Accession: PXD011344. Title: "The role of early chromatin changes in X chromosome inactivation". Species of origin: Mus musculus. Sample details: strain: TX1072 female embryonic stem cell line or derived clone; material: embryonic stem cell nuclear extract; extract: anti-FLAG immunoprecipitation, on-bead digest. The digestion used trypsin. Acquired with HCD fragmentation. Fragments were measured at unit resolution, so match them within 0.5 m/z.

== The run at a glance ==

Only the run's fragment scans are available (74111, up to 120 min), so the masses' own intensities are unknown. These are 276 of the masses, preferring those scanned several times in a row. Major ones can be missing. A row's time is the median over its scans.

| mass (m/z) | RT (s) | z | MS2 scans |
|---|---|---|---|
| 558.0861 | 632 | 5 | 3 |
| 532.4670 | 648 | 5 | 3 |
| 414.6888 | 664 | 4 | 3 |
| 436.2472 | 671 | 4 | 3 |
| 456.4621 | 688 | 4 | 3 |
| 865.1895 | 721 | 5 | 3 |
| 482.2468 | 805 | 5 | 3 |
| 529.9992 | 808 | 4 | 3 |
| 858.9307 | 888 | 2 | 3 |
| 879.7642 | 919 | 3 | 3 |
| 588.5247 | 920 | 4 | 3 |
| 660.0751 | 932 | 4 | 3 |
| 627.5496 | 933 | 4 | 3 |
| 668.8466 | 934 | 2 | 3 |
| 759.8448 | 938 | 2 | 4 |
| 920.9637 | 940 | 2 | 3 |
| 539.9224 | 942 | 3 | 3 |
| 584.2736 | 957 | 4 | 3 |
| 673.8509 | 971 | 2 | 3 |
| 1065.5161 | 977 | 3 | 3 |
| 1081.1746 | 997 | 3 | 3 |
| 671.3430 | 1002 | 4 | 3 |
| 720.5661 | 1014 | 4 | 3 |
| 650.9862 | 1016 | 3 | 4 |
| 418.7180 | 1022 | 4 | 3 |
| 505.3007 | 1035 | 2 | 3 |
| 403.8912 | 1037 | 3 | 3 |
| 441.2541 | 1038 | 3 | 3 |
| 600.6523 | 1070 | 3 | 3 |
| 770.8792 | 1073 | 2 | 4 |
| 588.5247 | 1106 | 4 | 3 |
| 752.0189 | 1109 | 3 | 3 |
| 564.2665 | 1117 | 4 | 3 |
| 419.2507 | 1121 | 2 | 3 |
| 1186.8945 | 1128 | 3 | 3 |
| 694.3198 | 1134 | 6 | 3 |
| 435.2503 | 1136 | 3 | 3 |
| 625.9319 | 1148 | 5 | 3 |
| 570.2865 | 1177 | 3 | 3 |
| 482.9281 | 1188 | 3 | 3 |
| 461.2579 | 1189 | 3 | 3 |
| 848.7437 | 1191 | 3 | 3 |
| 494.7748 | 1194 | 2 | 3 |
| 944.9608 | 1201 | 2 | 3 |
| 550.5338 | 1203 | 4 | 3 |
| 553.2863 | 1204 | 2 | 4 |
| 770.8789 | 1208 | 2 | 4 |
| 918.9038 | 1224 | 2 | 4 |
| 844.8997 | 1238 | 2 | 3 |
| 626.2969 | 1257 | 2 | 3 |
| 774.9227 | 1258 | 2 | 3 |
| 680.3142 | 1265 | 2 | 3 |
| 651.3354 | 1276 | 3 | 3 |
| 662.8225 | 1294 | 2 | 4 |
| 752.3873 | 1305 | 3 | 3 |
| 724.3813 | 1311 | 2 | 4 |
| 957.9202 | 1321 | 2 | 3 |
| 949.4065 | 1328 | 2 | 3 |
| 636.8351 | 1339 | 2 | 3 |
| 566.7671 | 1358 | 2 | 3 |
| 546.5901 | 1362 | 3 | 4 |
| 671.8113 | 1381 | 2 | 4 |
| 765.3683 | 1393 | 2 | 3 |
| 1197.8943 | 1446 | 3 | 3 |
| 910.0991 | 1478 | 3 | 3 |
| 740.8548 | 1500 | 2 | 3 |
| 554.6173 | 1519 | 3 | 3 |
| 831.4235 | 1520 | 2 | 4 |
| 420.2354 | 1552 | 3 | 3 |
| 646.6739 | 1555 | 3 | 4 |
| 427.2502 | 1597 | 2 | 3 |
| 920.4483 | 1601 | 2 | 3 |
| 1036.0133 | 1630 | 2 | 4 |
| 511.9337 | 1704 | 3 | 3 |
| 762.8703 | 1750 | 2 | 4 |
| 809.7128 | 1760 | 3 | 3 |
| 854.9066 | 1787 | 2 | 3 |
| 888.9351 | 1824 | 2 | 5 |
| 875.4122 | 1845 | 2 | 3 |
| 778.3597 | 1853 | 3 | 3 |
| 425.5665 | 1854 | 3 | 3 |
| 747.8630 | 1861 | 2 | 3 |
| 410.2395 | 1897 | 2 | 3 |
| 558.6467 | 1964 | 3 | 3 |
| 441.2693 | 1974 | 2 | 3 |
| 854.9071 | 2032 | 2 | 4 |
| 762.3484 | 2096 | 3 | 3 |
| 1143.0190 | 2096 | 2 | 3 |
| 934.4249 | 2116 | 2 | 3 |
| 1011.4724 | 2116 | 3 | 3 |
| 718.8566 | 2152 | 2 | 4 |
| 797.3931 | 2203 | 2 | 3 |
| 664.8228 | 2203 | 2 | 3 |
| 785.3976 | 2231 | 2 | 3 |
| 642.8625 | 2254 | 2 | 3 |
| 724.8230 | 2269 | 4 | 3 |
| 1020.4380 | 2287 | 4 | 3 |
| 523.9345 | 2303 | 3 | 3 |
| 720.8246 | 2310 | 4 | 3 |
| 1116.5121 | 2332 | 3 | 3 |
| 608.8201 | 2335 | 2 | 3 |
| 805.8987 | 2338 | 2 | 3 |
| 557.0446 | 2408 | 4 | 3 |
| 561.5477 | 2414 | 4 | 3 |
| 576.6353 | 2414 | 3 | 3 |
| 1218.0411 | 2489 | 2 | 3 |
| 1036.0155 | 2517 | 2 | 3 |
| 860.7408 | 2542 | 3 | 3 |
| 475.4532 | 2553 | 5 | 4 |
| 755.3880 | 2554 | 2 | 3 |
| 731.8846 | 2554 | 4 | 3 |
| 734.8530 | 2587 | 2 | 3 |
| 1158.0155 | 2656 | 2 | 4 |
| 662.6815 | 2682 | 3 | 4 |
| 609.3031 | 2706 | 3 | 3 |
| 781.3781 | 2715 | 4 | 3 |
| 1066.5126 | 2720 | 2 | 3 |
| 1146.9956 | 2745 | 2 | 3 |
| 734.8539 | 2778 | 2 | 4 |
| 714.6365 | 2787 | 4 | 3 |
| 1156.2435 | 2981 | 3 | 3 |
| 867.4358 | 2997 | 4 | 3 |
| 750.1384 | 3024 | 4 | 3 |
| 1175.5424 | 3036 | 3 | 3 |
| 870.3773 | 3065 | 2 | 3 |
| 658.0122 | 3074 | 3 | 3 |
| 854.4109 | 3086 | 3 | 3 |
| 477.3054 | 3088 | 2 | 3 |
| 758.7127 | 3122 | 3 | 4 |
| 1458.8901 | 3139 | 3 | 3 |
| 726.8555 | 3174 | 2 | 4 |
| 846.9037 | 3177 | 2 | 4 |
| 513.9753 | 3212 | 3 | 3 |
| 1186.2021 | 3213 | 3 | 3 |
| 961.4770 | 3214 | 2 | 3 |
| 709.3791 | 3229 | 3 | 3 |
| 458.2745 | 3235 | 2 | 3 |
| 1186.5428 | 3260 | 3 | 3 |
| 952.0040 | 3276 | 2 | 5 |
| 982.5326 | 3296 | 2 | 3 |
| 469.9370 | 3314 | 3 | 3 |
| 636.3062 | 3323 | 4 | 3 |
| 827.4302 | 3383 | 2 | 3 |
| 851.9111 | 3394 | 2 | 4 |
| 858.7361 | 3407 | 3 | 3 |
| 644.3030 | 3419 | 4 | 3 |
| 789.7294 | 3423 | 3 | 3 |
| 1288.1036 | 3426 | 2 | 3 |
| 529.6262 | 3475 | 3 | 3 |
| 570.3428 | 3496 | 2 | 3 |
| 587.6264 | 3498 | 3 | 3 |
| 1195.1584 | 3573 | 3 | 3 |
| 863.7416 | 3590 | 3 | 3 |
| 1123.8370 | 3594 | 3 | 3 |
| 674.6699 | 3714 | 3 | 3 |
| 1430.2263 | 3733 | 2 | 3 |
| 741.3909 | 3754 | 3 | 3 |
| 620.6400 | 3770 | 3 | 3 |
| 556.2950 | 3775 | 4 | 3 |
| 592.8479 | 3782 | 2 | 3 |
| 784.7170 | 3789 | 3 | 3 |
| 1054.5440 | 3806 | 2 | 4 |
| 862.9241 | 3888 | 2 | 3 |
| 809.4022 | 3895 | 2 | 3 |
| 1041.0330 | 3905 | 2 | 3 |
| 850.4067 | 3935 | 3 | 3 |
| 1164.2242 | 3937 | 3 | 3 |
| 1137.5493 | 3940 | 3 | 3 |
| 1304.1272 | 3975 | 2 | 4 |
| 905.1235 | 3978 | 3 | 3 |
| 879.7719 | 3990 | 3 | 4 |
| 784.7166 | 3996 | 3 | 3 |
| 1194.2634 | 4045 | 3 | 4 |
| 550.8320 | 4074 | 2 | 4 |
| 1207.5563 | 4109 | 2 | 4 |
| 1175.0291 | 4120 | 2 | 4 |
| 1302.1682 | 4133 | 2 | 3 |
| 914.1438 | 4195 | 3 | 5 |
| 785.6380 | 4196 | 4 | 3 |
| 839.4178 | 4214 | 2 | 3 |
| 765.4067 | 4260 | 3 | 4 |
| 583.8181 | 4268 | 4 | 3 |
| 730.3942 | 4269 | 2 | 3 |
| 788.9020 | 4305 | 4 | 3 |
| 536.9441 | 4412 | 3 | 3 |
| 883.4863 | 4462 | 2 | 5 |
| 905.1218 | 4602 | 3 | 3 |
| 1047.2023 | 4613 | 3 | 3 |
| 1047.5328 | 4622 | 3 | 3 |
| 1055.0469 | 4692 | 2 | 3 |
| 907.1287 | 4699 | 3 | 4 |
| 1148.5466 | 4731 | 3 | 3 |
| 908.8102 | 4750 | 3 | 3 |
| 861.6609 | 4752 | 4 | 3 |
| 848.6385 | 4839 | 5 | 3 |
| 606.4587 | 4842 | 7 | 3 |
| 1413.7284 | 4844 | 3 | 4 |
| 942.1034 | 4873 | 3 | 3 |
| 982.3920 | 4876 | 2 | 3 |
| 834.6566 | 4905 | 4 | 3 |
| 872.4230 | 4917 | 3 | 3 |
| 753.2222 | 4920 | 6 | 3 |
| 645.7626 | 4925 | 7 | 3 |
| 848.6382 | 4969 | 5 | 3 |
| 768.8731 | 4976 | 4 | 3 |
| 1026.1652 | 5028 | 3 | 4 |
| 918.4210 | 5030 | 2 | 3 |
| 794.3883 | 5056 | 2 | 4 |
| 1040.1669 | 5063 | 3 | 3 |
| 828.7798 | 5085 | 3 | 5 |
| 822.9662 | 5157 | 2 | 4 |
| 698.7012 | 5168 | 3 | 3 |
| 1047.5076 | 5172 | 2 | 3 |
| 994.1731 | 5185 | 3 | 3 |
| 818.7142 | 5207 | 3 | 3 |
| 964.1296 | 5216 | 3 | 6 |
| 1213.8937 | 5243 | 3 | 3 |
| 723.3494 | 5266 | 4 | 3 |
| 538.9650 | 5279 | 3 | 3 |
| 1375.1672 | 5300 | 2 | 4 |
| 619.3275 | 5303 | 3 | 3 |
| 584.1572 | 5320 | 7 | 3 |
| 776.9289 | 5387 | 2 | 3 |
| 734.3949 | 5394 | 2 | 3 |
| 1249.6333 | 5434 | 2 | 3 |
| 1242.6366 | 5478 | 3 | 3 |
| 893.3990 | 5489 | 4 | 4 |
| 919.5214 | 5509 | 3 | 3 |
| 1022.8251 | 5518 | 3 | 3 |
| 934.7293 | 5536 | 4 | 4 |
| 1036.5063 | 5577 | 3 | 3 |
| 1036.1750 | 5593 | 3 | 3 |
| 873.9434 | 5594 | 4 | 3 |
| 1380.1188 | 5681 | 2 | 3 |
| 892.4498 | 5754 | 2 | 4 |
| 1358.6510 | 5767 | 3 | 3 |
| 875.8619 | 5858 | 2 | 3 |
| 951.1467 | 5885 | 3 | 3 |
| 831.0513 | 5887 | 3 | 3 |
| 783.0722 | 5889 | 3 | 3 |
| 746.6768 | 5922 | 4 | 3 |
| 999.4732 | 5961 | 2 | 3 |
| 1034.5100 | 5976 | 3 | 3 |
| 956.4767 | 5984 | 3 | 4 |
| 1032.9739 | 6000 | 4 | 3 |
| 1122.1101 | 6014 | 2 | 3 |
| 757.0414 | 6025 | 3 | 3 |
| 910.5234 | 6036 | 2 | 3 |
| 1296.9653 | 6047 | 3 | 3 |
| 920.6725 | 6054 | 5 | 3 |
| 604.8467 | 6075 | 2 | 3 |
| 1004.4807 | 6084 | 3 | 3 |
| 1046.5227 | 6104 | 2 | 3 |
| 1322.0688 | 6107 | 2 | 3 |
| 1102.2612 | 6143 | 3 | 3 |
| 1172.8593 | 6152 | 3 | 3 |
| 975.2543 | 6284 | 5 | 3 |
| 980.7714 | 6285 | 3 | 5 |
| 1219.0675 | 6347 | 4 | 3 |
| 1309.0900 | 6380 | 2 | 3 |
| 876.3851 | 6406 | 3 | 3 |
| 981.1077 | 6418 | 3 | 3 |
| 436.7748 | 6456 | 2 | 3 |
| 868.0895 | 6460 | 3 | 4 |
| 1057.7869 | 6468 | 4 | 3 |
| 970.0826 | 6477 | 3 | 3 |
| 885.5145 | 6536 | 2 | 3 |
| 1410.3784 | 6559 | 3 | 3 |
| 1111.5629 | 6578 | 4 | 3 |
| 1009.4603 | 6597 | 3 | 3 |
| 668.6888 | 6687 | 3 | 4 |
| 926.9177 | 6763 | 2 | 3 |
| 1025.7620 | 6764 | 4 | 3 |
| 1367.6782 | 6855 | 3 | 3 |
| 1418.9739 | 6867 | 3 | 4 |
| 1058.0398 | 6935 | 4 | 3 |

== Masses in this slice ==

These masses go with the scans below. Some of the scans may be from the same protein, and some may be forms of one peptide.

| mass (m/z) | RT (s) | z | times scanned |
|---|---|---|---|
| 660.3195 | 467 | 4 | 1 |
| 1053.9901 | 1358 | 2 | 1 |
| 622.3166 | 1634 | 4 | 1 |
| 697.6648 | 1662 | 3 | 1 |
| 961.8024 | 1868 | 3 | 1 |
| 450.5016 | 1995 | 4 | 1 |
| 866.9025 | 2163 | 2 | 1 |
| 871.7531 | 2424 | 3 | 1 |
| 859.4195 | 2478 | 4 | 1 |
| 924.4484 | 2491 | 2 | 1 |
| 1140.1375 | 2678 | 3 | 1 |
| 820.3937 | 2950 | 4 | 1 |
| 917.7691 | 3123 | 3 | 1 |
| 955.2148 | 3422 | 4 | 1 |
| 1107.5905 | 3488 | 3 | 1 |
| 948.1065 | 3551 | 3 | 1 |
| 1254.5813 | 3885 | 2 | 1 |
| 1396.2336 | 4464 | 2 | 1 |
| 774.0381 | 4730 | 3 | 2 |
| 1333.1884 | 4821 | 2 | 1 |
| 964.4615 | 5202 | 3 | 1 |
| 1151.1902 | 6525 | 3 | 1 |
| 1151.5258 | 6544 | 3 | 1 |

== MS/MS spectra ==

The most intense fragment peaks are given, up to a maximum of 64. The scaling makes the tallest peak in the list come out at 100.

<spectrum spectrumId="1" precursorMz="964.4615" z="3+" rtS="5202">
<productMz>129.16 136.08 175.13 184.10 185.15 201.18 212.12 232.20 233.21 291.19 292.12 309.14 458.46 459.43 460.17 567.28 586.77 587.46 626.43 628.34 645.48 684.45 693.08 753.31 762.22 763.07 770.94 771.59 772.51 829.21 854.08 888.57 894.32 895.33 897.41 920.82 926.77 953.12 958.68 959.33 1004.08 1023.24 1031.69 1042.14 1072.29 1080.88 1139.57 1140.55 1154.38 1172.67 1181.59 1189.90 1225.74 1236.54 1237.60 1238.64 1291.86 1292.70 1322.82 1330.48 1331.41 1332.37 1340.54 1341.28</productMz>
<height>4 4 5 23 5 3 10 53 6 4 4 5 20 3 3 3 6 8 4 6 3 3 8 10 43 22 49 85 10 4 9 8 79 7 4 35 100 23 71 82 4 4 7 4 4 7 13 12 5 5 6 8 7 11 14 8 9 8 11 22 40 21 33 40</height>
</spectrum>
Fragment matches:
| m/z | ion |
|---|---|
| 175.13 | y1 +R |
| 232.20 | y2 +G |
| 460.17 | y4 +LD |
| 458.46 | y8++ |
| 1172.67 | y11 +AAD |
| 586.77 | y11++ |
| 770.94 | y14++ +PRD |
| 1080.88 | y19++ |
| 1189.90 | y21++ +AF |
| 1291.86 | y23++ +GF |
| 1340.54 | y24++ +P |
| 212.12 | b2 +NP |
| 309.14 | b3 +P |
| 959.33 | b9 |
| 1330.48 | b24++ |
| 897.41 | y8-H2O |
| 291.19 | b3-H2O |
| 292.12 | b3-NH3 |
| 567.28 | b6-NH3 |
| 184.10 | a2 |
Best candidate: NPPGFAFVEFEDPRDAADAVRELDGR as its M+1 isotope
Est. probability: 35%
Other possibilities: NPPGFAFVEFEDPR(+0.98)DAADAVRELDGR [30%]

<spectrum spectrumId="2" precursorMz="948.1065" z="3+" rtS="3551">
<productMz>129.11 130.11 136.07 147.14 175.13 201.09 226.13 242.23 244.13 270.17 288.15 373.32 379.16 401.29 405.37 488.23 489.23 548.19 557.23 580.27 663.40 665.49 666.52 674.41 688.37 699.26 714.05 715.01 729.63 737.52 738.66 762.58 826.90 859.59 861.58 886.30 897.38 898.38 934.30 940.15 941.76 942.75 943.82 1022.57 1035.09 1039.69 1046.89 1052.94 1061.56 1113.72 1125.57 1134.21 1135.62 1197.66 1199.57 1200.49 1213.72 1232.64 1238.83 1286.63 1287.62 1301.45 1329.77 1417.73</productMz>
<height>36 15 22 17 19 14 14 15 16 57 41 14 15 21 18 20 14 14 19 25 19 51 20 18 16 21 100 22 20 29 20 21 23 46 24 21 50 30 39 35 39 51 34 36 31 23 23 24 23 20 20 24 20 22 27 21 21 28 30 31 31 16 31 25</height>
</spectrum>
Fragment matches:
| m/z | ion |
|---|---|
| 147.14 | y1 +K |
| 379.16 | y3 +TM |
| 580.27 | y6 +GSG |
| 897.38 | y9 +STE |
| 1199.57 | y12 +SNT |
| 1286.63 | y13 +S |
| 1134.21 | y23++ |
| 175.13 | b2 +SS |
| 288.15 | b3 +L |
| 401.29 | b4 +I |
| 201.09 | b4++ |
| 488.23 | b5 +S |
| 129.11 | y1-H2O |
| 270.17 | b3-H2O |
| 688.37 | b7-H2O |
| 557.23 | b6-H2O or y11++ |
| 941.76 | prec-H2O+++ |
| 898.38 | y9 isotope |
| 1200.49 | y12 isotope |
| 1287.62 | y13 isotope |
Best candidate: SSLISSMSISSSSTSLSSNTSTEGSGTMK as its M+1 isotope
Est. probability: 90%

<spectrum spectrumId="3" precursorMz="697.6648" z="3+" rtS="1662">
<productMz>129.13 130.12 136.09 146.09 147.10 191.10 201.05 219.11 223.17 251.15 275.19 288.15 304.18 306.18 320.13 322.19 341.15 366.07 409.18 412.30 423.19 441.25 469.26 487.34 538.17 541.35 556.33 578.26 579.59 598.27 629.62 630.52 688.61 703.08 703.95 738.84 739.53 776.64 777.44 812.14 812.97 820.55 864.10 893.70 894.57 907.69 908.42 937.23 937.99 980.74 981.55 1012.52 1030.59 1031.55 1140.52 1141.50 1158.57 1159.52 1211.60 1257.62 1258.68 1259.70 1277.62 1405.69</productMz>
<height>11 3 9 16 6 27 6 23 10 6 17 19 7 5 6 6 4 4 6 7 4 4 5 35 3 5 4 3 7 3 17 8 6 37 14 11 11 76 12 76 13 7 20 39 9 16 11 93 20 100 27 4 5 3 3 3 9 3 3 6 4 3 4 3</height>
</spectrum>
Fragment matches:
| m/z | ion |
|---|---|
| 275.19 | y2 +KK |
| 412.30 | y3 +H |
| 541.35 | y4 +E |
| 1030.59 | y8 |
| 1158.57 | y9 +Q |
| 1257.62 | y10 +V |
| 629.62 | y10++ |
| 703.08 | y11++ +F |
| 776.64 | y12++ +F |
| 812.14 | y13++ +A |
| 893.70 | y14++ +Y |
| 937.23 | y15++ +S |
| 980.74 | y16++ +S |
| 219.11 | b2 +MS |
| 306.18 | b3 +S |
| 469.26 | b4 +Y |
| 129.13 | y1-H2O |
| 1012.52 | y8-H2O |
| 1140.52 | y9-H2O |
| 201.05 | b2-H2O |
| 288.15 | b3-H2O |
| 191.10 | a2 |
| 441.25 | a4 |
| 136.09 | imm. Y |
| 1031.55 | y8 isotope |
| 1141.50 | y9-H2O isotope |
| 1159.52 | y9 isotope |
| 1258.68 | y10 isotope |
Best candidate: MSSYAFFVQTCREEHKK
Est. probability: 99%

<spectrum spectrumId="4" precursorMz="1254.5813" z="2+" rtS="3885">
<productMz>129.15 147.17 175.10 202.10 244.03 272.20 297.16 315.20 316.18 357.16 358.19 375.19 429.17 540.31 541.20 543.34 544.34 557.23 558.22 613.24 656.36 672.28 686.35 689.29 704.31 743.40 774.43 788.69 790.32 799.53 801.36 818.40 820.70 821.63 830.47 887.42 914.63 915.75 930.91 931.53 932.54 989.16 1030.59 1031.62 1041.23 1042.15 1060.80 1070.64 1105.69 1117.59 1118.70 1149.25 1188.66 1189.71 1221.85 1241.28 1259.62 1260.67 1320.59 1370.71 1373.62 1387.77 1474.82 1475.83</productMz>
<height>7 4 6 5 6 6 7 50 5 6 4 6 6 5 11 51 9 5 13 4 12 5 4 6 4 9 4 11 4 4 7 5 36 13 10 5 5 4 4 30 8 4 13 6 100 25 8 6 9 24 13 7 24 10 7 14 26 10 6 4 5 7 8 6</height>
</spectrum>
Fragment matches:
| m/z | ion |
|---|---|
| 147.17 | y1 +K |
| 543.34 | y5 |
| 656.36 | y6 +L |
| 743.40 | y7 +S |
| 830.47 | y8 +S |
| 931.53 | y9 +T |
| 1030.59 | y10 +V |
| 1117.59 | y11 +S |
| 1188.66 | y12 +A |
| 1259.62 | y13 +A |
| 1387.77 | y14 +Q |
| 1474.82 | y15 +S |
| 202.10 | b2 +NS |
| 558.22 | b5 +INE |
| 689.29 | b6 +M |
| 818.40 | b7 +E |
| 1320.59 | b12 |
| 129.15 | y1-H2O |
| 1370.71 | y14-NH3 |
| 297.16 | b3-H2O |
| 540.31 | b5-H2O |
| 541.20 | b5-NH3 |
| 672.28 | b6-NH3 |
| 801.36 | b7-NH3 |
| 887.42 | b8-H2O |
| 1373.62 | b13-H2O |
| 790.32 | a7 |
| 315.20 | y3 or b3 |
| 544.34 | y5 isotope |
| 932.54 | y9 isotope |
| 1031.62 | y10 isotope |
| 1118.70 | y11 isotope |
| 1189.71 | y12 isotope |
| 1260.67 | y13 isotope |
| 1475.83 | y15 isotope |
Best candidate: NSINEMESESQAASVTSSLPMPAK
Est. probability: 99%

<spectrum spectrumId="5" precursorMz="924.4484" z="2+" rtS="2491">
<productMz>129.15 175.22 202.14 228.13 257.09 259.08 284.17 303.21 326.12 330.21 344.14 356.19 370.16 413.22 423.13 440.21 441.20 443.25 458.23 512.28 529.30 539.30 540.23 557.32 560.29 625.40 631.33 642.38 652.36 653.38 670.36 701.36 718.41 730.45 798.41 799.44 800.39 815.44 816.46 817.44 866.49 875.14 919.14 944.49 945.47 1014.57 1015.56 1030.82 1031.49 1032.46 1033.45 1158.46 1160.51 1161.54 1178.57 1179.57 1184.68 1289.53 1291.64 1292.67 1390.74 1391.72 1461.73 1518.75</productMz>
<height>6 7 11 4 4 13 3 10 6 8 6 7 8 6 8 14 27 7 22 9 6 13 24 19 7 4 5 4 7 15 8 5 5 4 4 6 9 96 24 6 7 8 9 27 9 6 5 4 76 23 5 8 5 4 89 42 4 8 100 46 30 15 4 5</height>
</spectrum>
Fragment matches:
| m/z | ion |
|---|---|
| 175.22 | y1 +R |
| 303.21 | y2 +Q |
| 560.29 | y4 +QE |
| 631.33 | y5 +A |
| 718.41 | y6 +S |
| 815.44 | y7 +P |
| 944.49 | y8 +E |
| 1031.49 | y9 +S |
| 1178.57 | y10 +F |
| 1291.64 | y11 +L |
| 1390.74 | y12 +V |
| 1461.73 | y13 +A |
| 1518.75 | y14 +G |
| 202.14 | b2 +NS |
| 259.08 | b3 +G |
| 330.21 | b4 +A |
| 458.23 | b6 +GA |
| 557.32 | b7 +V |
| 670.36 | b8 +L |
| 817.44 | b9 +F |
| 701.36 | y6-NH3 |
| 798.41 | y7-NH3 |
| 1014.57 | y9-NH3 |
| 1160.51 | y10-H2O |
| 370.16 | b5-NH3 |
| 440.21 | b6-H2O |
| 441.20 | b6-NH3 |
| 539.30 | b7-H2O |
| 540.23 | b7-NH3 |
| 652.36 | b8-H2O |
| 653.38 | b8-NH3 |
| 799.44 | b9-H2O |
| 800.39 | b9-NH3 |
| 529.30 | a7 |
| 642.38 | a8 |
| 816.46 | y7 isotope |
| 945.47 | y8 isotope |
| 1032.46 | y9 isotope |
| 1179.57 | y10 isotope |
| 1292.67 | y11 isotope |
| 1391.72 | y12 isotope |
Best candidate: NSGAGAVLFSEPSAQEQR
Est. probability: 99%

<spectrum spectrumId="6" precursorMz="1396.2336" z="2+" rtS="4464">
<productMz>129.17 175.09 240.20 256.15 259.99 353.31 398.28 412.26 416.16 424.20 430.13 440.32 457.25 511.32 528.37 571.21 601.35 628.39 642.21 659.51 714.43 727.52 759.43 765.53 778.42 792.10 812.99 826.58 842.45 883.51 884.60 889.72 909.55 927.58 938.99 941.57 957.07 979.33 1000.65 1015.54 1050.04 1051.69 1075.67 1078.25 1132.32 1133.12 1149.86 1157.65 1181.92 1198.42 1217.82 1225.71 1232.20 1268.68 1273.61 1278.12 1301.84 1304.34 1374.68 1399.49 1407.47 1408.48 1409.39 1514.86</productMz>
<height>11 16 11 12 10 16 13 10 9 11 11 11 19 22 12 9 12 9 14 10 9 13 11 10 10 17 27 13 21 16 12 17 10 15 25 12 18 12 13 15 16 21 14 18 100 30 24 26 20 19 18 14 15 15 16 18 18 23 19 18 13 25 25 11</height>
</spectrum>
Fragment matches:
| m/z | ion |
|---|---|
| 175.09 | y1 +R |
| 457.25 | y4 +PAN |
| 528.37 | y5 +A |
| 642.21 | y6 +N |
| 842.45 | y8 +SL |
| 941.57 | y9 +V |
| 1157.65 | y11 +SE |
| 1132.32 | y22++ |
| 1268.68 | y25++ +SSV |
| 1304.34 | y26++ +A |
| 256.15 | b3 +ALA |
| 430.13 | b5 +SS |
| 412.26 | b5-H2O |
| 511.32 | b6-H2O |
Best candidate: ALASSVPGATTLLSLHDSEVSLNAPANR
Est. probability: 90%

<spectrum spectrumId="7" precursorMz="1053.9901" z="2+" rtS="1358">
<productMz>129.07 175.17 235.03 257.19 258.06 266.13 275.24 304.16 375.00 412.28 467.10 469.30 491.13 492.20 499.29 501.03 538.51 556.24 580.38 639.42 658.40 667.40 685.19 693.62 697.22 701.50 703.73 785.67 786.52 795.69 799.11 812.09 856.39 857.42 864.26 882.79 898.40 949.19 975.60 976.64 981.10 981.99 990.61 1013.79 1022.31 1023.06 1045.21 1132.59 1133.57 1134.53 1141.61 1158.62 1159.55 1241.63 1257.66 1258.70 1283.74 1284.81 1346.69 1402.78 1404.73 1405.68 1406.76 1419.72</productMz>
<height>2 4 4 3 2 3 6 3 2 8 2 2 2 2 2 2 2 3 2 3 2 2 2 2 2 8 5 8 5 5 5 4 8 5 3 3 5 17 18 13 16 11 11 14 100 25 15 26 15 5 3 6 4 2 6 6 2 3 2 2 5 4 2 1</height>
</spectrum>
Compared with scan 3, this peptide measures about 15.99 Da heavier. Recurring here: scan 3's y2, y3, y9, y10 and y13++. Shifted by that mass: scan 3's b2 to 235.03.
Fragment matches:
| m/z | ion |
|---|---|
| 275.24 | y2 +KK |
| 412.28 | y3 +H |
| 1158.62 | y9 |
| 1257.66 | y10 +V |
| 1404.73 | y11 +F |
| 812.09 | y13++ +AF |
| 235.03 | b2 +M(+15.99)S |
| 556.24 | b5 +SYA |
| 129.07 | y1-H2O |
| 257.19 | y2-H2O |
| 1141.61 | y9-NH3 |
| 304.16 | b3-H2O |
| 467.10 | b4-H2O |
| 685.19 | b6-H2O |
| 1419.72 | b12-H2O |
| 1045.21 | prec-H2O++ |
| 1159.55 | y9 isotope |
| 1405.68 | y11 isotope |
Best candidate: M(+15.99)SSYAFFVQTCREEHKK
Est. probability: 99%

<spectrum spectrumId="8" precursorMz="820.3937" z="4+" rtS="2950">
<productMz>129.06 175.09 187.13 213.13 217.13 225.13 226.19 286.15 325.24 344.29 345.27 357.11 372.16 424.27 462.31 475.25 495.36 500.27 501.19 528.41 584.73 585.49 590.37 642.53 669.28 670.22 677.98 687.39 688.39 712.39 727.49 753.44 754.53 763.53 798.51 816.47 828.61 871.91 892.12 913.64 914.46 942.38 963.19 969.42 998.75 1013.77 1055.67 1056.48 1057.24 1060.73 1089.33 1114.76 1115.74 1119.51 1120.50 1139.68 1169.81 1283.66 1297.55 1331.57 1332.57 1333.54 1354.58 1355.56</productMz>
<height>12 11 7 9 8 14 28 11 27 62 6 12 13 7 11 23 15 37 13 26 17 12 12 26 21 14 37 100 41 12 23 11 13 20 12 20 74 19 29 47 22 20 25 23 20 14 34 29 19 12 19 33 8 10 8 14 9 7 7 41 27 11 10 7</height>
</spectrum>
Fragment matches:
| m/z | ion |
|---|---|
| 175.09 | y1 +R |
| 475.25 | y4 +TAQ |
| 590.37 | y5 +D |
| 687.39 | y6 +P |
| 816.47 | y7 +E |
| 1119.51 | y10 +SES |
| 1331.57 | y12 +PD |
| 828.61 | y15++ +PKV |
| 913.64 | y17++ +AV |
| 963.19 | y18++ +V |
| 998.75 | y19++ +A |
| 1169.81 | y22++ +NLD |
| 225.13 | b2 +SH |
| 372.16 | b3 +F |
| 500.27 | b4 +Q |
| 712.39 | b6 +PD |
| 528.41 | b9++ +TQN |
| 584.73 | b10++ +L |
| 1283.66 | b11 +D |
| 1354.58 | b12 +A |
| 677.98 | b12++ |
| 727.49 | b13++ +V |
| 969.42 | b27+++ |
| 286.15 | y2-NH3 |
| 344.29 | a3 or y6++ |
| 642.53 | b11++ or y18+++ |
| 1055.67 | b9 or y20++ |
| 501.19 | b4 isotope |
| 688.39 | y6 isotope |
| 1120.50 | y10 isotope |
| 1332.57 | y12 isotope |
| 1355.56 | b12 isotope |
Best candidate: SHFQPDTQNLDAVAVPKVPDSESEPDTAQR
Est. probability: 99%

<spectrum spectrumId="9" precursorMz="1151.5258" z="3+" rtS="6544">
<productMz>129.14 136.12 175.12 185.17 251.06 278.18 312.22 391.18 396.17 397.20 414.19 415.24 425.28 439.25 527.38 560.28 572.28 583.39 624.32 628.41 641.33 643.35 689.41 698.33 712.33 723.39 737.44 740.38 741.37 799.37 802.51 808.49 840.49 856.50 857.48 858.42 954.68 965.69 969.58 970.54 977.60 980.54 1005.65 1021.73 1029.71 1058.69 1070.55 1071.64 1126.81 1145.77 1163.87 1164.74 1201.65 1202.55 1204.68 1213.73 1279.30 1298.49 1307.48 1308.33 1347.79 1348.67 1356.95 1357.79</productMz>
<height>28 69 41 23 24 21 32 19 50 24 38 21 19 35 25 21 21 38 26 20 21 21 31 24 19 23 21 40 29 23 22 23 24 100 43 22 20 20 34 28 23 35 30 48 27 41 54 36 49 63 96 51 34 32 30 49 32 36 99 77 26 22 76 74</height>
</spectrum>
Fragment matches:
| m/z | ion |
|---|---|
| 175.12 | y1 +R |
| 312.22 | y2 +H |
| 425.28 | y3 +L |
| 583.39 | y5 +SA |
| 698.33 | y6 +D |
| 799.37 | y7 +T |
| 856.50 | y8 +G |
| 969.58 | y9 +I |
| 1070.55 | y10 +T |
| 1201.65 | y11 +M |
| 977.60 | y18++ |
| 1163.87 | y22++ |
| 1307.48 | y25++ +GMV |
| 1356.95 | y26++ +V |
| 251.06 | b2 +YS |
| 414.19 | b3 +Y |
| 527.38 | b4 +L |
| 641.33 | b5 +N |
| 740.38 | b6 +V |
| 1298.49 | b24++ |
| 1347.79 | y26-H2O++ |
| 396.17 | b3-H2O |
| 624.32 | b5-NH3 |
| 723.39 | b6-NH3 |
| 980.54 | b18-H2O++ |
| 136.12 | imm. Y |
| 857.48 | y8 isotope |
| 1071.64 | y10 isotope |
| 1202.55 | y11 isotope |
Best candidate: YSYLNVVGMVGSIDNDFCGTDMTIGTDSALHR as its M+1 isotope
Est. probability: 40%
Other possibilities: YSYLNVVGMVGSIDN(+0.98)DFCGTDMTIGTDSALHR [35%]
Deamidation and a 13C precursor both add about 1 Da.

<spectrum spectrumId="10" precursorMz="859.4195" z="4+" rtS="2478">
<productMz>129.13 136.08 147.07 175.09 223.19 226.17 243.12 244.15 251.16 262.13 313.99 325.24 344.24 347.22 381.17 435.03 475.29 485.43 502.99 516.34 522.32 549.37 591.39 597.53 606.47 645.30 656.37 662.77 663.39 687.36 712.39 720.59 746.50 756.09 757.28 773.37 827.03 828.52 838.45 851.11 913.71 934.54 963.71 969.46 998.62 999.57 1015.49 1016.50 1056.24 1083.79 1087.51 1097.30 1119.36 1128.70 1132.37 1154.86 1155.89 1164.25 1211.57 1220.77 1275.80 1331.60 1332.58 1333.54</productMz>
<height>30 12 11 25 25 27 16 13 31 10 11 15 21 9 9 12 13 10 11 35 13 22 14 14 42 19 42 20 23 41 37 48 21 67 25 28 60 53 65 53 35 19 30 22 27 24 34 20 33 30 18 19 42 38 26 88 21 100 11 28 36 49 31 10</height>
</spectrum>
Against scan 8, this peptide measures about 156.10 Da heavier. Recurring here: scan 8's y1, y4, y6, y10, y12, y15++, y17++ and y19++. Shifted by that mass, divided by the ion's charge: scan 8's b2 to 381.17 (b3 here), b4 to 656.37 (b5 here), b9++ to 606.47 (b10++ here), b10++ to 662.77 (b11++ here), b12++ to 756.09 (b13++ here).
Fragment matches:
| m/z | ion |
|---|---|
| 175.09 | y1 +R |
| 475.29 | y4 +TAQ |
| 687.36 | y6 +PD |
| 344.24 | y6++ |
| 1119.36 | y10 |
| 1331.60 | y12 +PD |
| 828.52 | y15++ +PKV |
| 913.71 | y17++ +AV |
| 998.62 | y19++ +AV |
| 1056.24 | y20++ +D |
| 381.17 | b3 +RSH |
| 656.37 | b5 +FQ |
| 435.03 | b7++ +PD |
| 969.46 | b8 +T |
| 485.43 | b8++ |
| 549.37 | b9++ +Q |
| 1211.57 | b10 +N |
| 606.47 | b10++ |
| 662.77 | b11++ +L |
| 720.59 | b12++ +D |
| 756.09 | b13++ +A |
| 226.17 | b2-H2O |
| 129.13 | a1 |
| 1332.58 | y12 isotope |
Best candidate: RSHFQPDTQNLDAVAVPKVPDSESEPDTAQR
Est. probability: 99%

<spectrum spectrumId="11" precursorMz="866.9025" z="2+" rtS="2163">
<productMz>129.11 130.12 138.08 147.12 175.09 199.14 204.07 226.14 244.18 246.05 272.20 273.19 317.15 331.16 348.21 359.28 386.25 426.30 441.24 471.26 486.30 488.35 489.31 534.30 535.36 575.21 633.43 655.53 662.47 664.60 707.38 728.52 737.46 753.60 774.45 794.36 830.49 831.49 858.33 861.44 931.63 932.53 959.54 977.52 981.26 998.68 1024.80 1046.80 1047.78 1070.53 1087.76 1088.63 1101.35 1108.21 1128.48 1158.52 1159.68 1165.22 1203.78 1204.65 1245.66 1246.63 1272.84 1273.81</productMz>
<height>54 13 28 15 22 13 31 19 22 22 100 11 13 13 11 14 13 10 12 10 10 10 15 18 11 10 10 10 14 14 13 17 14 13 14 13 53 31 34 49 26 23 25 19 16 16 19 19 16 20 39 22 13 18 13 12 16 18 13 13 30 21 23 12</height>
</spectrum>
Fragment matches:
| m/z | ion |
|---|---|
| 147.12 | y1 +K |
| 348.21 | y3 +SN |
| 534.30 | y4 +W |
| 662.47 | y6 +GA |
| 830.49 | y8 +PA |
| 959.54 | y9 +E |
| 1087.76 | y10 +Q |
| 1158.52 | y11 +A |
| 1245.66 | y12 +S |
| 246.05 | b3 +AAC |
| 359.28 | b4 +L |
| 488.35 | b5 +E |
| 575.21 | b6 +S |
| 774.45 | b8 +AQ |
| 1128.48 | b12 |
| 129.11 | y1-H2O |
| 244.18 | y2-NH3 |
| 1070.53 | y10-NH3 |
| 331.16 | a4 or y3-NH3 |
| 471.26 | b5-NH3 or y9-H2O++ |
| 858.33 | prec-H2O++ |
| 831.49 | y8 isotope |
| 1088.63 | y10 isotope |
| 1246.63 | y12 isotope |
Best candidate: AACLESAQEPAGAWSNK
Est. probability: 99%

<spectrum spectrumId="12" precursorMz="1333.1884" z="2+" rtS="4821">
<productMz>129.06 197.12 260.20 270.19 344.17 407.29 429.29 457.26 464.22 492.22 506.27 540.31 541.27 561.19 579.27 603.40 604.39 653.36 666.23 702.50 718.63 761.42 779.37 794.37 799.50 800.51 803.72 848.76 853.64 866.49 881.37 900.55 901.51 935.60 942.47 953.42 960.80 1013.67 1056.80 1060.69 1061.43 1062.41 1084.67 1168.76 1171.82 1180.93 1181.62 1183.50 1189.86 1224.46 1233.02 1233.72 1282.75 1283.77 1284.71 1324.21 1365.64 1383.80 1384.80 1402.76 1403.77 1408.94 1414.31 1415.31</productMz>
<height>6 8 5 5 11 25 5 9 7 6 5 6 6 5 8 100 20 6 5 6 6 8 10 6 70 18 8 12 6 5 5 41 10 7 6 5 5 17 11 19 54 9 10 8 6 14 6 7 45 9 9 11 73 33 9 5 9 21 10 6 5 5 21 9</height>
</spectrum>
Fragment matches:
| m/z | ion |
|---|---|
| 407.29 | y3 +FLK |
| 506.27 | y4 +V |
| 603.40 | y5 +P |
| 702.50 | y6 +V |
| 799.50 | y7 +P |
| 900.55 | y8 +T |
| 1013.67 | y9 +L |
| 1084.67 | y10 +A |
| 1282.75 | y12 +PT |
| 1383.80 | y13 +T |
| 1189.86 | y23++ |
| 1233.02 | y24++ +S |
| 779.37 | b8 |
| 866.49 | b9 +S |
| 953.42 | b10 +S |
| 129.06 | y1-H2O |
| 1168.76 | y11-NH3 |
| 270.19 | b3-H2O |
| 761.42 | b8-H2O |
| 1365.64 | b14-H2O |
| 1324.21 | prec-H2O++ |
| 604.39 | y5 isotope |
| 800.51 | y7 isotope |
| 901.51 | y8 isotope |
| 1283.77 | y12 isotope |
| 1384.80 | y13 isotope |
Best candidate: VTSPSSGYSSQSNTPTALTPVPVFLK
Est. probability: 99%

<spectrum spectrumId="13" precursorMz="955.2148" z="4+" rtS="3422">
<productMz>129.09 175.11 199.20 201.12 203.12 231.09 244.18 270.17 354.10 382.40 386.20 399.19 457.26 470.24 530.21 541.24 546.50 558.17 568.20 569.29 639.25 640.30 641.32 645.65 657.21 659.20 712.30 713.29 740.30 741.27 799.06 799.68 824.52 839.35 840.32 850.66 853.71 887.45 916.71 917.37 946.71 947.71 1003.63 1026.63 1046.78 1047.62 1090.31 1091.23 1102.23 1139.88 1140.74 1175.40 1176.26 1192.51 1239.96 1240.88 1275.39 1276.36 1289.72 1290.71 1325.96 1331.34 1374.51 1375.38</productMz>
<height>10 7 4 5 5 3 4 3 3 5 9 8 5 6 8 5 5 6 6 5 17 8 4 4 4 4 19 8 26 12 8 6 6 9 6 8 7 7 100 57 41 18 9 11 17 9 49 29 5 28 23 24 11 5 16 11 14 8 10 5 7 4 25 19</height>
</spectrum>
Fragment matches:
| m/z | ion |
|---|---|
| 175.11 | y1 +R |
| 546.50 | y9++ |
| 1289.72 | y11 +PT |
| 645.65 | y11++ |
| 853.71 | y15++ |
| 946.71 | y17++ +GE |
| 1046.78 | y19++ +SI |
| 1090.31 | y20++ +S |
| 1139.88 | y21++ +V |
| 1175.40 | y22++ +A |
| 1239.96 | y23++ +E |
| 1275.39 | y24++ +A |
| 850.66 | y24+++ |
| 1325.96 | y25++ +T |
| 1374.51 | y26++ +P |
| 916.71 | y26+++ |
| 1026.63 | y29+++ +VTE |
| 568.20 | b6 |
| 639.25 | b7 +A |
| 399.19 | y3-H2O |
| 640.30 | b7 isotope |
| 1290.71 | y11 isotope |
Best candidate: (-17.03)-QAPCGQACVTEPTAEAVSSIGENSSKPTPVMPIHNKR
Est. probability: 99%

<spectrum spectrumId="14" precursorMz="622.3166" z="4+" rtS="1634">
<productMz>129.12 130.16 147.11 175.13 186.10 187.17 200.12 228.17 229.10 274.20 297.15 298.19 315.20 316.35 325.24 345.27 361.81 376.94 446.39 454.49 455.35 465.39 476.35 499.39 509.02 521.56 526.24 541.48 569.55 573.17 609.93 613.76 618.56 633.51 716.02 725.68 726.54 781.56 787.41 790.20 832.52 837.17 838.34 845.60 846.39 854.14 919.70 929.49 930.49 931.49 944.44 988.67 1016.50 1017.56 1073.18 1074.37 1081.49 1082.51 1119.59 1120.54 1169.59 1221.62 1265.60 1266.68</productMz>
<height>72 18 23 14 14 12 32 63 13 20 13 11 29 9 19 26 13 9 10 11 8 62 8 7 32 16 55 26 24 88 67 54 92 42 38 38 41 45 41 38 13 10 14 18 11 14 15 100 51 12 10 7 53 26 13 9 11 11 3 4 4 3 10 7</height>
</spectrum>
Fragment matches:
| m/z | ion |
|---|---|
| 147.11 | y1 +K |
| 361.81 | y6++ |
| 1081.49 | y9 +PFD |
| 541.48 | y9++ |
| 1265.60 | y11 +PS |
| 633.51 | y11++ |
| 465.39 | y13+++ +GA |
| 725.68 | y14++ +G |
| 790.20 | y15++ +Q |
| 854.14 | y16++ +Q |
| 919.70 | y17++ +M |
| 1016.50 | y19++ +GH |
| 1073.18 | y20++ +L |
| 716.02 | y20+++ |
| 228.17 | b4++ |
| 1221.62 | b12 |
| 1120.54 | b21++ |
| 129.12 | y1-H2O |
| 325.24 | b6++ or b3-NH3 |
| 1266.68 | y11 isotope |
Best candidate: KNVLGHMQQGGAPSPFDRNFGTK
Est. probability: 99%

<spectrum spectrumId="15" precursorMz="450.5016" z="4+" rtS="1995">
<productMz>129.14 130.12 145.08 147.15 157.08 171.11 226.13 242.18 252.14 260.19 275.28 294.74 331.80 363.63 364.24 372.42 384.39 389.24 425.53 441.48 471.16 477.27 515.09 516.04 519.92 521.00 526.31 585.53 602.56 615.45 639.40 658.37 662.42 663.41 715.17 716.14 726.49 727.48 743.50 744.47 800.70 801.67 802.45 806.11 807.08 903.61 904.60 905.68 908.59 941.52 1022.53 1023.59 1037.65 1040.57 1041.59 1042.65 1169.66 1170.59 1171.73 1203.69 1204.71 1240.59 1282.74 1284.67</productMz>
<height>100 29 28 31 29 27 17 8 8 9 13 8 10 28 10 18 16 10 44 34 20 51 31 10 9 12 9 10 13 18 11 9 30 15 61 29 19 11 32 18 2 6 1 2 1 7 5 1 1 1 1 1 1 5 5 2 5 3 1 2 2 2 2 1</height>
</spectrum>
Fragment matches:
| m/z | ion |
|---|---|
| 147.15 | y1 +K |
| 260.19 | y2 +L |
| 662.42 | y6 |
| 331.80 | y6++ |
| 903.61 | y8 +LK |
| 1040.57 | y9 +H |
| 521.00 | y9++ |
| 1203.69 | y10 +Y |
| 602.56 | y10++ |
| 715.17 | y12++ +PQ |
| 477.27 | y12+++ |
| 441.48 | b12+++ |
| 129.14 | y1-H2O |
| 242.18 | y2-H2O |
| 389.24 | y3-H2O |
| 171.11 | a2 |
| 663.41 | y6 isotope |
| 1204.71 | y10 isotope |
Best candidate: TPTAPQYHLKPSAFLK
Est. probability: 99%

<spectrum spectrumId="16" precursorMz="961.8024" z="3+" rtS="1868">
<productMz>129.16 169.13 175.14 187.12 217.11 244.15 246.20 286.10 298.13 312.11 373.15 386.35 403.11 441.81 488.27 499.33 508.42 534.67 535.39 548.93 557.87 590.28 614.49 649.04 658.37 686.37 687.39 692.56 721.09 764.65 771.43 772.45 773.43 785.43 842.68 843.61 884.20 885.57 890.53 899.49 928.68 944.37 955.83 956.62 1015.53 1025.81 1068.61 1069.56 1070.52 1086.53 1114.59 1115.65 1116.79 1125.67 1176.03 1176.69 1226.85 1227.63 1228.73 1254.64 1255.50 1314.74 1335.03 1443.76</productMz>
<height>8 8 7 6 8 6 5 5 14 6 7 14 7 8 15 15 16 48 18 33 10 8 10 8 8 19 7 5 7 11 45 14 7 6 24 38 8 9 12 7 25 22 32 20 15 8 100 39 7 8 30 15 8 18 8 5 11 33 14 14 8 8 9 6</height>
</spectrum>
Fragment matches:
| m/z | ion |
|---|---|
| 175.14 | y1 +R |
| 246.20 | y2 +A |
| 488.27 | y4 +NK |
| 771.43 | y7 +PAD |
| 386.35 | y7++ |
| 1068.61 | y10 +PAE |
| 534.67 | y10++ |
| 1254.64 | y12 +GE |
| 692.56 | y13++ +E |
| 721.09 | y14++ +G |
| 785.43 | y15++ +E |
| 885.57 | y17++ +IS |
| 686.37 | b6 |
| 1015.53 | b9 +PMT |
| 508.42 | b9++ |
| 1114.59 | b10 +V |
| 557.87 | b10++ |
| 1227.63 | b11 +I |
| 614.49 | b11++ |
| 1314.74 | b12 +S |
| 1443.76 | b13 +E |
| 843.61 | b16++ +GEG |
| 548.93 | b10-H2O++ |
| 899.49 | b17-H2O++ |
| 1086.53 | a10 |
| 955.83 | prec-H2O+++ |
| 687.39 | b6 isotope |
| 772.45 | y7 isotope |
| 1069.56 | y10 isotope |
| 1115.65 | b10 isotope |
| 1228.73 | b11 isotope |
Best candidate: NRIQSSPMTVISEGEGEPAEPADNKAR
Est. probability: 99%

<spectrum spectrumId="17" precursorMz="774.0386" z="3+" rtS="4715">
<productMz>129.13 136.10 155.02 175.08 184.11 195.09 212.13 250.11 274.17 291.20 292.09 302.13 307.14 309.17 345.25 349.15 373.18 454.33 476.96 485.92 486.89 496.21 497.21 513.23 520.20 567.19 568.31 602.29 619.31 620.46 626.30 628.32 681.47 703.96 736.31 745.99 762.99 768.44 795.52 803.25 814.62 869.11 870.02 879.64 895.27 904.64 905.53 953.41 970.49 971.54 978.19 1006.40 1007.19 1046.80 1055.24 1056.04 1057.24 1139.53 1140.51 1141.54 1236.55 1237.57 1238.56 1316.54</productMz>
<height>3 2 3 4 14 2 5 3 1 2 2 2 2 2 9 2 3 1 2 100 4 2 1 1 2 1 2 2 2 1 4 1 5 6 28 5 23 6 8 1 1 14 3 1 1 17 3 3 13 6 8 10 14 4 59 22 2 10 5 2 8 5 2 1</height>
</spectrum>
Fragment matches:
| m/z | ion |
|---|---|
| 175.08 | y1 +R |
| 345.25 | y3 +AV |
| 602.29 | y6 +AAD |
| 970.49 | y9 +PRD |
| 485.92 | y9++ |
| 681.47 | y12++ +FED |
| 745.99 | y13++ +E |
| 795.52 | y14++ +V |
| 869.11 | y15++ +F |
| 904.64 | y16++ +A |
| 978.19 | y17++ +F |
| 1006.40 | y18++ +G |
| 1055.24 | y19++ +P |
| 703.96 | y19+++ |
| 736.31 | y20+++ +P |
| 212.13 | b2 +NP |
| 309.17 | b3 +P |
| 953.41 | y9-NH3 |
| 184.11 | a2 |
| 971.54 | y9 isotope |
Best candidate: NPPGFAFVEFEDPRDAADAVR
Est. probability: 99%

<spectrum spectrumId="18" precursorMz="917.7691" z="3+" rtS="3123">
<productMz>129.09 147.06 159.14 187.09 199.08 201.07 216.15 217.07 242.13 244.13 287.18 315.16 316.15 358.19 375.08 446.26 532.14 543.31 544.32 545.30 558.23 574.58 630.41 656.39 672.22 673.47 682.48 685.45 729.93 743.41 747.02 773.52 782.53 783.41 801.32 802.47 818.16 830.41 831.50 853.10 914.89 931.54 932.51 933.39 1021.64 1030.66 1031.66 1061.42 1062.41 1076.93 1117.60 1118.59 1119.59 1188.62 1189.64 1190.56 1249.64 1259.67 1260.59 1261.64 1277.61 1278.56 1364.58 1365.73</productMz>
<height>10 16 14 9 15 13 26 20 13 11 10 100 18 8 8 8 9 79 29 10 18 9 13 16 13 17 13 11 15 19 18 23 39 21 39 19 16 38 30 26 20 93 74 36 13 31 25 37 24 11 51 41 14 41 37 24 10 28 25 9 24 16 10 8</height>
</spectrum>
Against scan 4, this peptide measures about 243.14 Da heavier. Shared peaks include scan 4's y6, y7, y8, y9, y10, y11, y12 and y13. Moved by the same mass: scan 4's b5 to 801.32 (b7 here), b7 to 1061.42 (b9 here).
Fragment matches:
| m/z | ion |
|---|---|
| 147.06 | y1 +K |
| 315.16 | y3 +PA |
| 446.26 | y4 +M |
| 543.31 | y5 +P |
| 656.39 | y6 +L |
| 743.41 | y7 +S |
| 830.41 | y8 +S |
| 931.54 | y9 +T |
| 1030.66 | y10 +V |
| 1117.60 | y11 +S |
| 1188.62 | y12 +A |
| 1259.67 | y13 +A |
| 630.41 | y13++ |
| 244.13 | b2 +SR |
| 358.19 | b3 +N |
| 558.23 | b5 +SI |
| 672.22 | b6 +N |
| 801.32 | b7 +E |
| 1061.42 | b9 +ME |
| 1277.61 | b11 +SE |
| 1364.58 | b12 +S |
| 747.02 | b13++ +Q |
| 782.53 | b14++ +A |
| 818.16 | b15++ +A |
| 129.09 | y1-H2O |
| 685.45 | y14-H2O++ |
| 773.52 | b14-H2O++ |
| 216.15 | a2 |
| 544.32 | y5 isotope |
| 1031.66 | y10 isotope |
| 1062.41 | b9 isotope |
| 1118.59 | y11 isotope |
| 1189.64 | y12 isotope |
| 1260.59 | y13 isotope |
| 1278.56 | b11 isotope |
| 1365.73 | b12 isotope |
Best candidate: SRNSINEMESESQAASVTSSLPMPAK
Est. probability: 99%

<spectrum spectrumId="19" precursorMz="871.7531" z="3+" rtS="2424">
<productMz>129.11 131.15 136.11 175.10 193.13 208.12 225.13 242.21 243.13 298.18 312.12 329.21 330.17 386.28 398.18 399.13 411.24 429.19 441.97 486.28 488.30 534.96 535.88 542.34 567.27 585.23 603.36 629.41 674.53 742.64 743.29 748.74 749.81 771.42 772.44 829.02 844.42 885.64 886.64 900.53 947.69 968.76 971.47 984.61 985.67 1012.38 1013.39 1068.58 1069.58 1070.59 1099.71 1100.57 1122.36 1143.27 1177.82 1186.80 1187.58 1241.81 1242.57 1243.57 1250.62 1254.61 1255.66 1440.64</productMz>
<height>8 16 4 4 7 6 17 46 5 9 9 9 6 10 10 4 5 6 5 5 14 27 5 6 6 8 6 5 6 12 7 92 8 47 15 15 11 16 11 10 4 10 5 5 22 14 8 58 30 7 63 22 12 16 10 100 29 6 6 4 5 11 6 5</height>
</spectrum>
Against scan 16, this peptide measures about 270.15 Da lighter. Shared peaks include scan 16's y1, y4, y7, y7++, y10, y10++, y12 and y17++. Shifted by that mass: that scan's b10 to 844.42 (b8 here).
Fragment matches:
| m/z | ion |
|---|---|
| 175.10 | y1 +R |
| 488.30 | y4 +NKA |
| 603.36 | y5 +D |
| 771.42 | y7 +PA |
| 386.28 | y7++ |
| 900.53 | y8 +E |
| 971.47 | y9 +A |
| 486.28 | y9++ |
| 1068.58 | y10 +P |
| 534.96 | y10++ |
| 1254.61 | y12 +GE |
| 1440.64 | y14 +GE |
| 829.02 | y16++ +SE |
| 885.64 | y17++ +I |
| 985.67 | y19++ +TV |
| 1099.71 | y21++ +PM |
| 1143.27 | y22++ +S |
| 1186.80 | y23++ +S |
| 1250.62 | y24++ +Q |
| 242.21 | b2 +IQ |
| 329.21 | b3 +S |
| 844.42 | b8 |
| 225.13 | b2-NH3 |
| 312.12 | b3-NH3 |
| 398.18 | b4-H2O |
| 772.44 | y7 isotope |
| 1069.58 | y10 isotope |
| 1255.66 | y12 isotope |
Best candidate: IQSSPMTVISEGEGEPAEPADNKAR
Est. probability: 99%

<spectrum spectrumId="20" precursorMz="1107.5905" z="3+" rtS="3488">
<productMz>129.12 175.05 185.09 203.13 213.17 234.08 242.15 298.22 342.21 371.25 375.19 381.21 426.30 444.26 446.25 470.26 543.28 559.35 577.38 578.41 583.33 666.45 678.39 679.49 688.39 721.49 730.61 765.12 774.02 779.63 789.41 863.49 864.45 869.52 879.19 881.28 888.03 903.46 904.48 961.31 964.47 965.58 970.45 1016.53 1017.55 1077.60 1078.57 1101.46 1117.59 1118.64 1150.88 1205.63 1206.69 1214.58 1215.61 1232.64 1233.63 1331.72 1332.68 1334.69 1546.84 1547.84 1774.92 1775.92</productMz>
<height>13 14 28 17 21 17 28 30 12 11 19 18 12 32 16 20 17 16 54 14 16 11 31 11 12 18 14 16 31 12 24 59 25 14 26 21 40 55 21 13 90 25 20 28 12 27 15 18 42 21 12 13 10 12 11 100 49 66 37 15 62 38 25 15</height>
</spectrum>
Fragment matches: -
Best candidate: unidentified

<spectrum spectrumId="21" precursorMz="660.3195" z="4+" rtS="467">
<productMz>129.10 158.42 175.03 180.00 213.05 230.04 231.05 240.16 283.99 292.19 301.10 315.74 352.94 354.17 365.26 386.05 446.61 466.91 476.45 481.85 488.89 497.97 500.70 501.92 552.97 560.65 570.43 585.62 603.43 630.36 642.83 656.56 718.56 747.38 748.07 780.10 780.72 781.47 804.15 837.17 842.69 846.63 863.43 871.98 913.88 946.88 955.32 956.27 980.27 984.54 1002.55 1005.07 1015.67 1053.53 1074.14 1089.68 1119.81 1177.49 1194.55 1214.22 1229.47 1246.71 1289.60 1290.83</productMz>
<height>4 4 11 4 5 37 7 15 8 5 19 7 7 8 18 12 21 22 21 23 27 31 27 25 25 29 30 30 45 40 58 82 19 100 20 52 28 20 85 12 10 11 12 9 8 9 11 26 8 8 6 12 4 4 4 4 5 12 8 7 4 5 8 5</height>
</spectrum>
Fragment matches:
| m/z | ion |
|---|---|
| 175.03 | y1 +R |
| 630.36 | y5 |
| 315.74 | y5++ |
| 365.26 | y6++ +V |
| 1002.55 | y9 +SEG |
| 1089.68 | y10 +S |
| 1289.60 | y12 +IS |
| 476.45 | y13+++ +H |
| 552.97 | y16+++ +SAA |
| 871.98 | y17++ +S |
| 747.38 | y22+++ |
| 780.10 | y23+++ +V |
| 804.15 | y24+++ +A |
| 230.04 | b2 +ND |
| 301.10 | b3 +A |
| 1005.07 | b21++ |
| 984.54 | y9-H2O |
| 213.05 | b2-NH3 |
| 283.99 | b3-NH3 |
| 1053.53 | b11-NH3 |
| 1194.55 | b13-H2O |
| 863.43 | y17-NH3++ or y17-H2O++ |
| 946.88 | b20-NH3++ or b20-H2O++ |
| 955.32 | b20++ or a10 |
Best candidate: NDAVSGHSQSSAAHISSSEGVQAQKR
Est. probability: 99%

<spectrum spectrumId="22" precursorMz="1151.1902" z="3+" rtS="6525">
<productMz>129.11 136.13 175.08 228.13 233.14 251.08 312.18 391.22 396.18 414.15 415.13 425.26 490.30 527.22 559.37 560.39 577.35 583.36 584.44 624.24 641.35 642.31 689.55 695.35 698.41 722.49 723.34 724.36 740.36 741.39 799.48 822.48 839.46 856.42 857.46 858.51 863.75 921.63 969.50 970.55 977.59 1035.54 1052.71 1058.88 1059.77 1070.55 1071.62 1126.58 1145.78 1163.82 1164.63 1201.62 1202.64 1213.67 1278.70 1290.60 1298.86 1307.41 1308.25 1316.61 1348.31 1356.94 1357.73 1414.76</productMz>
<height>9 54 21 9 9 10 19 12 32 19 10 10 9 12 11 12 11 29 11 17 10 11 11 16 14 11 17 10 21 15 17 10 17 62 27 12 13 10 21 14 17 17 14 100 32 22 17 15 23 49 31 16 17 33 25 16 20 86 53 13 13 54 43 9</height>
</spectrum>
Fragment matches:
| m/z | ion |
|---|---|
| 175.08 | y1 +R |
| 312.18 | y2 +H |
| 425.26 | y3 +L |
| 583.36 | y5 +SA |
| 698.41 | y6 +D |
| 799.48 | y7 +T |
| 856.42 | y8 +G |
| 969.50 | y9 +I |
| 1070.55 | y10 +T |
| 1201.62 | y11 +M |
| 1316.61 | y12 +D |
| 977.59 | y18++ |
| 1163.82 | y22++ |
| 1278.70 | y24++ +MV |
| 1307.41 | y25++ +G |
| 1356.94 | y26++ +V |
| 251.08 | b2 +YS |
| 414.15 | b3 +Y |
| 527.22 | b4 +L |
| 641.35 | b5 +N |
| 740.36 | b6 +V |
| 839.46 | b7 +V |
| 1126.58 | b10 +GMV |
| 1298.86 | b24++ |
| 233.14 | b2-H2O |
| 396.18 | b3-H2O |
| 624.24 | b5-NH3 |
| 723.34 | b6-NH3 |
| 822.48 | b7-NH3 |
| 136.13 | imm. Y |
| 584.44 | y5 isotope |
| 724.36 | b6-NH3 isotope |
| 857.46 | y8 isotope |
| 970.55 | y9 isotope |
| 1071.62 | y10 isotope |
Best candidate: YSYLNVVGMVGSIDNDFCGTDMTIGTDSALHR
Est. probability: 99%

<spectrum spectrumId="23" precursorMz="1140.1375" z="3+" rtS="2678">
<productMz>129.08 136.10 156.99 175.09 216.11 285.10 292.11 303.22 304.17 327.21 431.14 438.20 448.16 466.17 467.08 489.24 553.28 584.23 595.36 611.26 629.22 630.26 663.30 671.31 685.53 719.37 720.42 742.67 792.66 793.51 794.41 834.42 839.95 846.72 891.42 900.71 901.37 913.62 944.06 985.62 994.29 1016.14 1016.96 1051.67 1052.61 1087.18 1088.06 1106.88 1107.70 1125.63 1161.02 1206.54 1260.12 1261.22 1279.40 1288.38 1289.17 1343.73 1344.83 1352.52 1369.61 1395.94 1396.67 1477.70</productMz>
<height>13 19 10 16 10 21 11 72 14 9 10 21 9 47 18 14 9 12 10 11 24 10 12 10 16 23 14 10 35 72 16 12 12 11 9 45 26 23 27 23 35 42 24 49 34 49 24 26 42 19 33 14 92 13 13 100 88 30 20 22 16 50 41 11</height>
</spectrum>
Fragment matches:
| m/z | ion |
|---|---|
| 303.22 | y2 +RK |
| 489.24 | y4 +AD |
| 719.37 | y6 +TE |
| 834.42 | y7 +D |
| 1206.54 | y10 +QDE |
| 1369.61 | y11 +Y |
| 685.53 | y11++ |
| 900.71 | y15++ |
| 944.06 | y16++ +S |
| 1016.14 | y18++ +GS |
| 1051.67 | y19++ +A |
| 1087.18 | y20++ +A |
| 1288.38 | y24++ |
| 1395.94 | y26++ +SQ |
| 175.09 | b2 +SS |
| 466.17 | b4 +QY |
| 629.22 | b5 +Y |
| 901.37 | b8 +SQG |
| 1106.88 | b21++ |
| 129.08 | y1-H2O |
| 891.42 | y15-H2O++ |
| 156.99 | b2-H2O |
| 285.10 | b3-H2O |
| 448.16 | b4-H2O |
| 611.26 | b5-H2O |
| 438.20 | a4 |
| 1352.52 | y11-NH3 or y25++ |
| 136.10 | imm. Y |
| 467.08 | b4 isotope |
| 630.26 | b5 isotope |
Best candidate: SSQYYSQGPTFAAGSSPCDDYQDEDTEADRK
Est. probability: 98%

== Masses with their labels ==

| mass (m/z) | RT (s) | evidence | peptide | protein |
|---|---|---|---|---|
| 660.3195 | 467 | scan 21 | NDAVSGHSQSSAAHISSSEGVQAQKR | Rrp1b |
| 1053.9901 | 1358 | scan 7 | M(+15.99)SSYAFFVQTCREEHKK | Hmgb1 (or a close relative) |
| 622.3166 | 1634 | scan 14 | KNVLGHMQQGGAPSPFDRNFGTK | Pfkp |
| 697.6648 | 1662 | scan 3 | MSSYAFFVQTCREEHKK | Hmgb1 (or a close relative) |
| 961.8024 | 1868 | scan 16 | NRIQSSPMTVISEGEGEPAEPADNKAR | Nhsl1 |
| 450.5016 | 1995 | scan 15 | TPTAPQYHLKPSAFLK | Nhsl1 |
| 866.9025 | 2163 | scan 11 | AACLESAQEPAGAWSNK | Hdlbp |
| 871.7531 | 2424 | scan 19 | IQSSPMTVISEGEGEPAEPADNKAR | Nhsl1 |
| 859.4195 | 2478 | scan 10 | RSHFQPDTQNLDAVAVPKVPDSESEPDTAQR | Rrp1b |
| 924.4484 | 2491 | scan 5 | NSGAGAVLFSEPSAQEQR | Nhsl1 |
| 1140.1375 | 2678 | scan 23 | SSQYYSQGPTFAAGSSPCDDYQDEDTEADRK | Nhsl1 |
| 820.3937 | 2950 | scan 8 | SHFQPDTQNLDAVAVPKVPDSESEPDTAQR | Rrp1b |
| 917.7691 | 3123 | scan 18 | SRNSINEMESESQAASVTSSLPMPAK | Nhsl1 |
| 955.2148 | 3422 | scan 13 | (-17.03)-QAPCGQACVTEPTAEAVSSIGENSSKPTPVMPIHNKR | Rrp1b |
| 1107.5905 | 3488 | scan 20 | unknown | - |
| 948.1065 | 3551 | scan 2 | SSLISSMSISSSSTSLSSNTSTEGSGTMK as its M+1 isotope | Nhsl1 |
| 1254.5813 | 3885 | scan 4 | NSINEMESESQAASVTSSLPMPAK | Nhsl1 |
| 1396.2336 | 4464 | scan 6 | ALASSVPGATTLLSLHDSEVSLNAPANR | Nhsl1 |
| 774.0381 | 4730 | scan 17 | NPPGFAFVEFEDPRDAADAVR | Srsf3 |
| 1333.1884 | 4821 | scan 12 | VTSPSSGYSSQSNTPTALTPVPVFLK | Nhsl1 |
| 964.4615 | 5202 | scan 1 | NPPGFAFVEFEDPRDAADAVRELDGR as its M+1 isotope (only a guess) | Srsf3, if the peptide is right |
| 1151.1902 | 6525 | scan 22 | YSYLNVVGMVGSIDNDFCGTDMTIGTDSALHR | Pfkp |
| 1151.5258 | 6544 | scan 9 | YSYLNVVGMVGSIDNDFCGTDMTIGTDSALHR as its M+1 isotope (only a guess) | Pfkp, if the peptide is right |

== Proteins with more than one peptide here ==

- Scans 2, 4, 5, 6, 12, 15, 16, 18, 19 and 23: 10 peptides of NHS-like protein 1 (Nhsl1, Q8CAF4). These scans cover residues 130-160, 481-508, 839-864, 884-912, 1078-1137 and 1506-1532 of its 1587 residues.
- Scans 8, 10, 13 and 21: 4 peptides of Ribosomal RNA processing protein 1 homolog B (Rrp1b, Q91YK2). These scans cover residues 384-451 and 479-504 of its 724 residues.
- Scans 14 and 22: 2 peptides of ATP-dependent 6-phosphofructokinase, platelet type (Pfkp, Q9WUA3). These scans cover residues 161-192 and 665-687 of its 784 residues. Scan 9 may belong here too.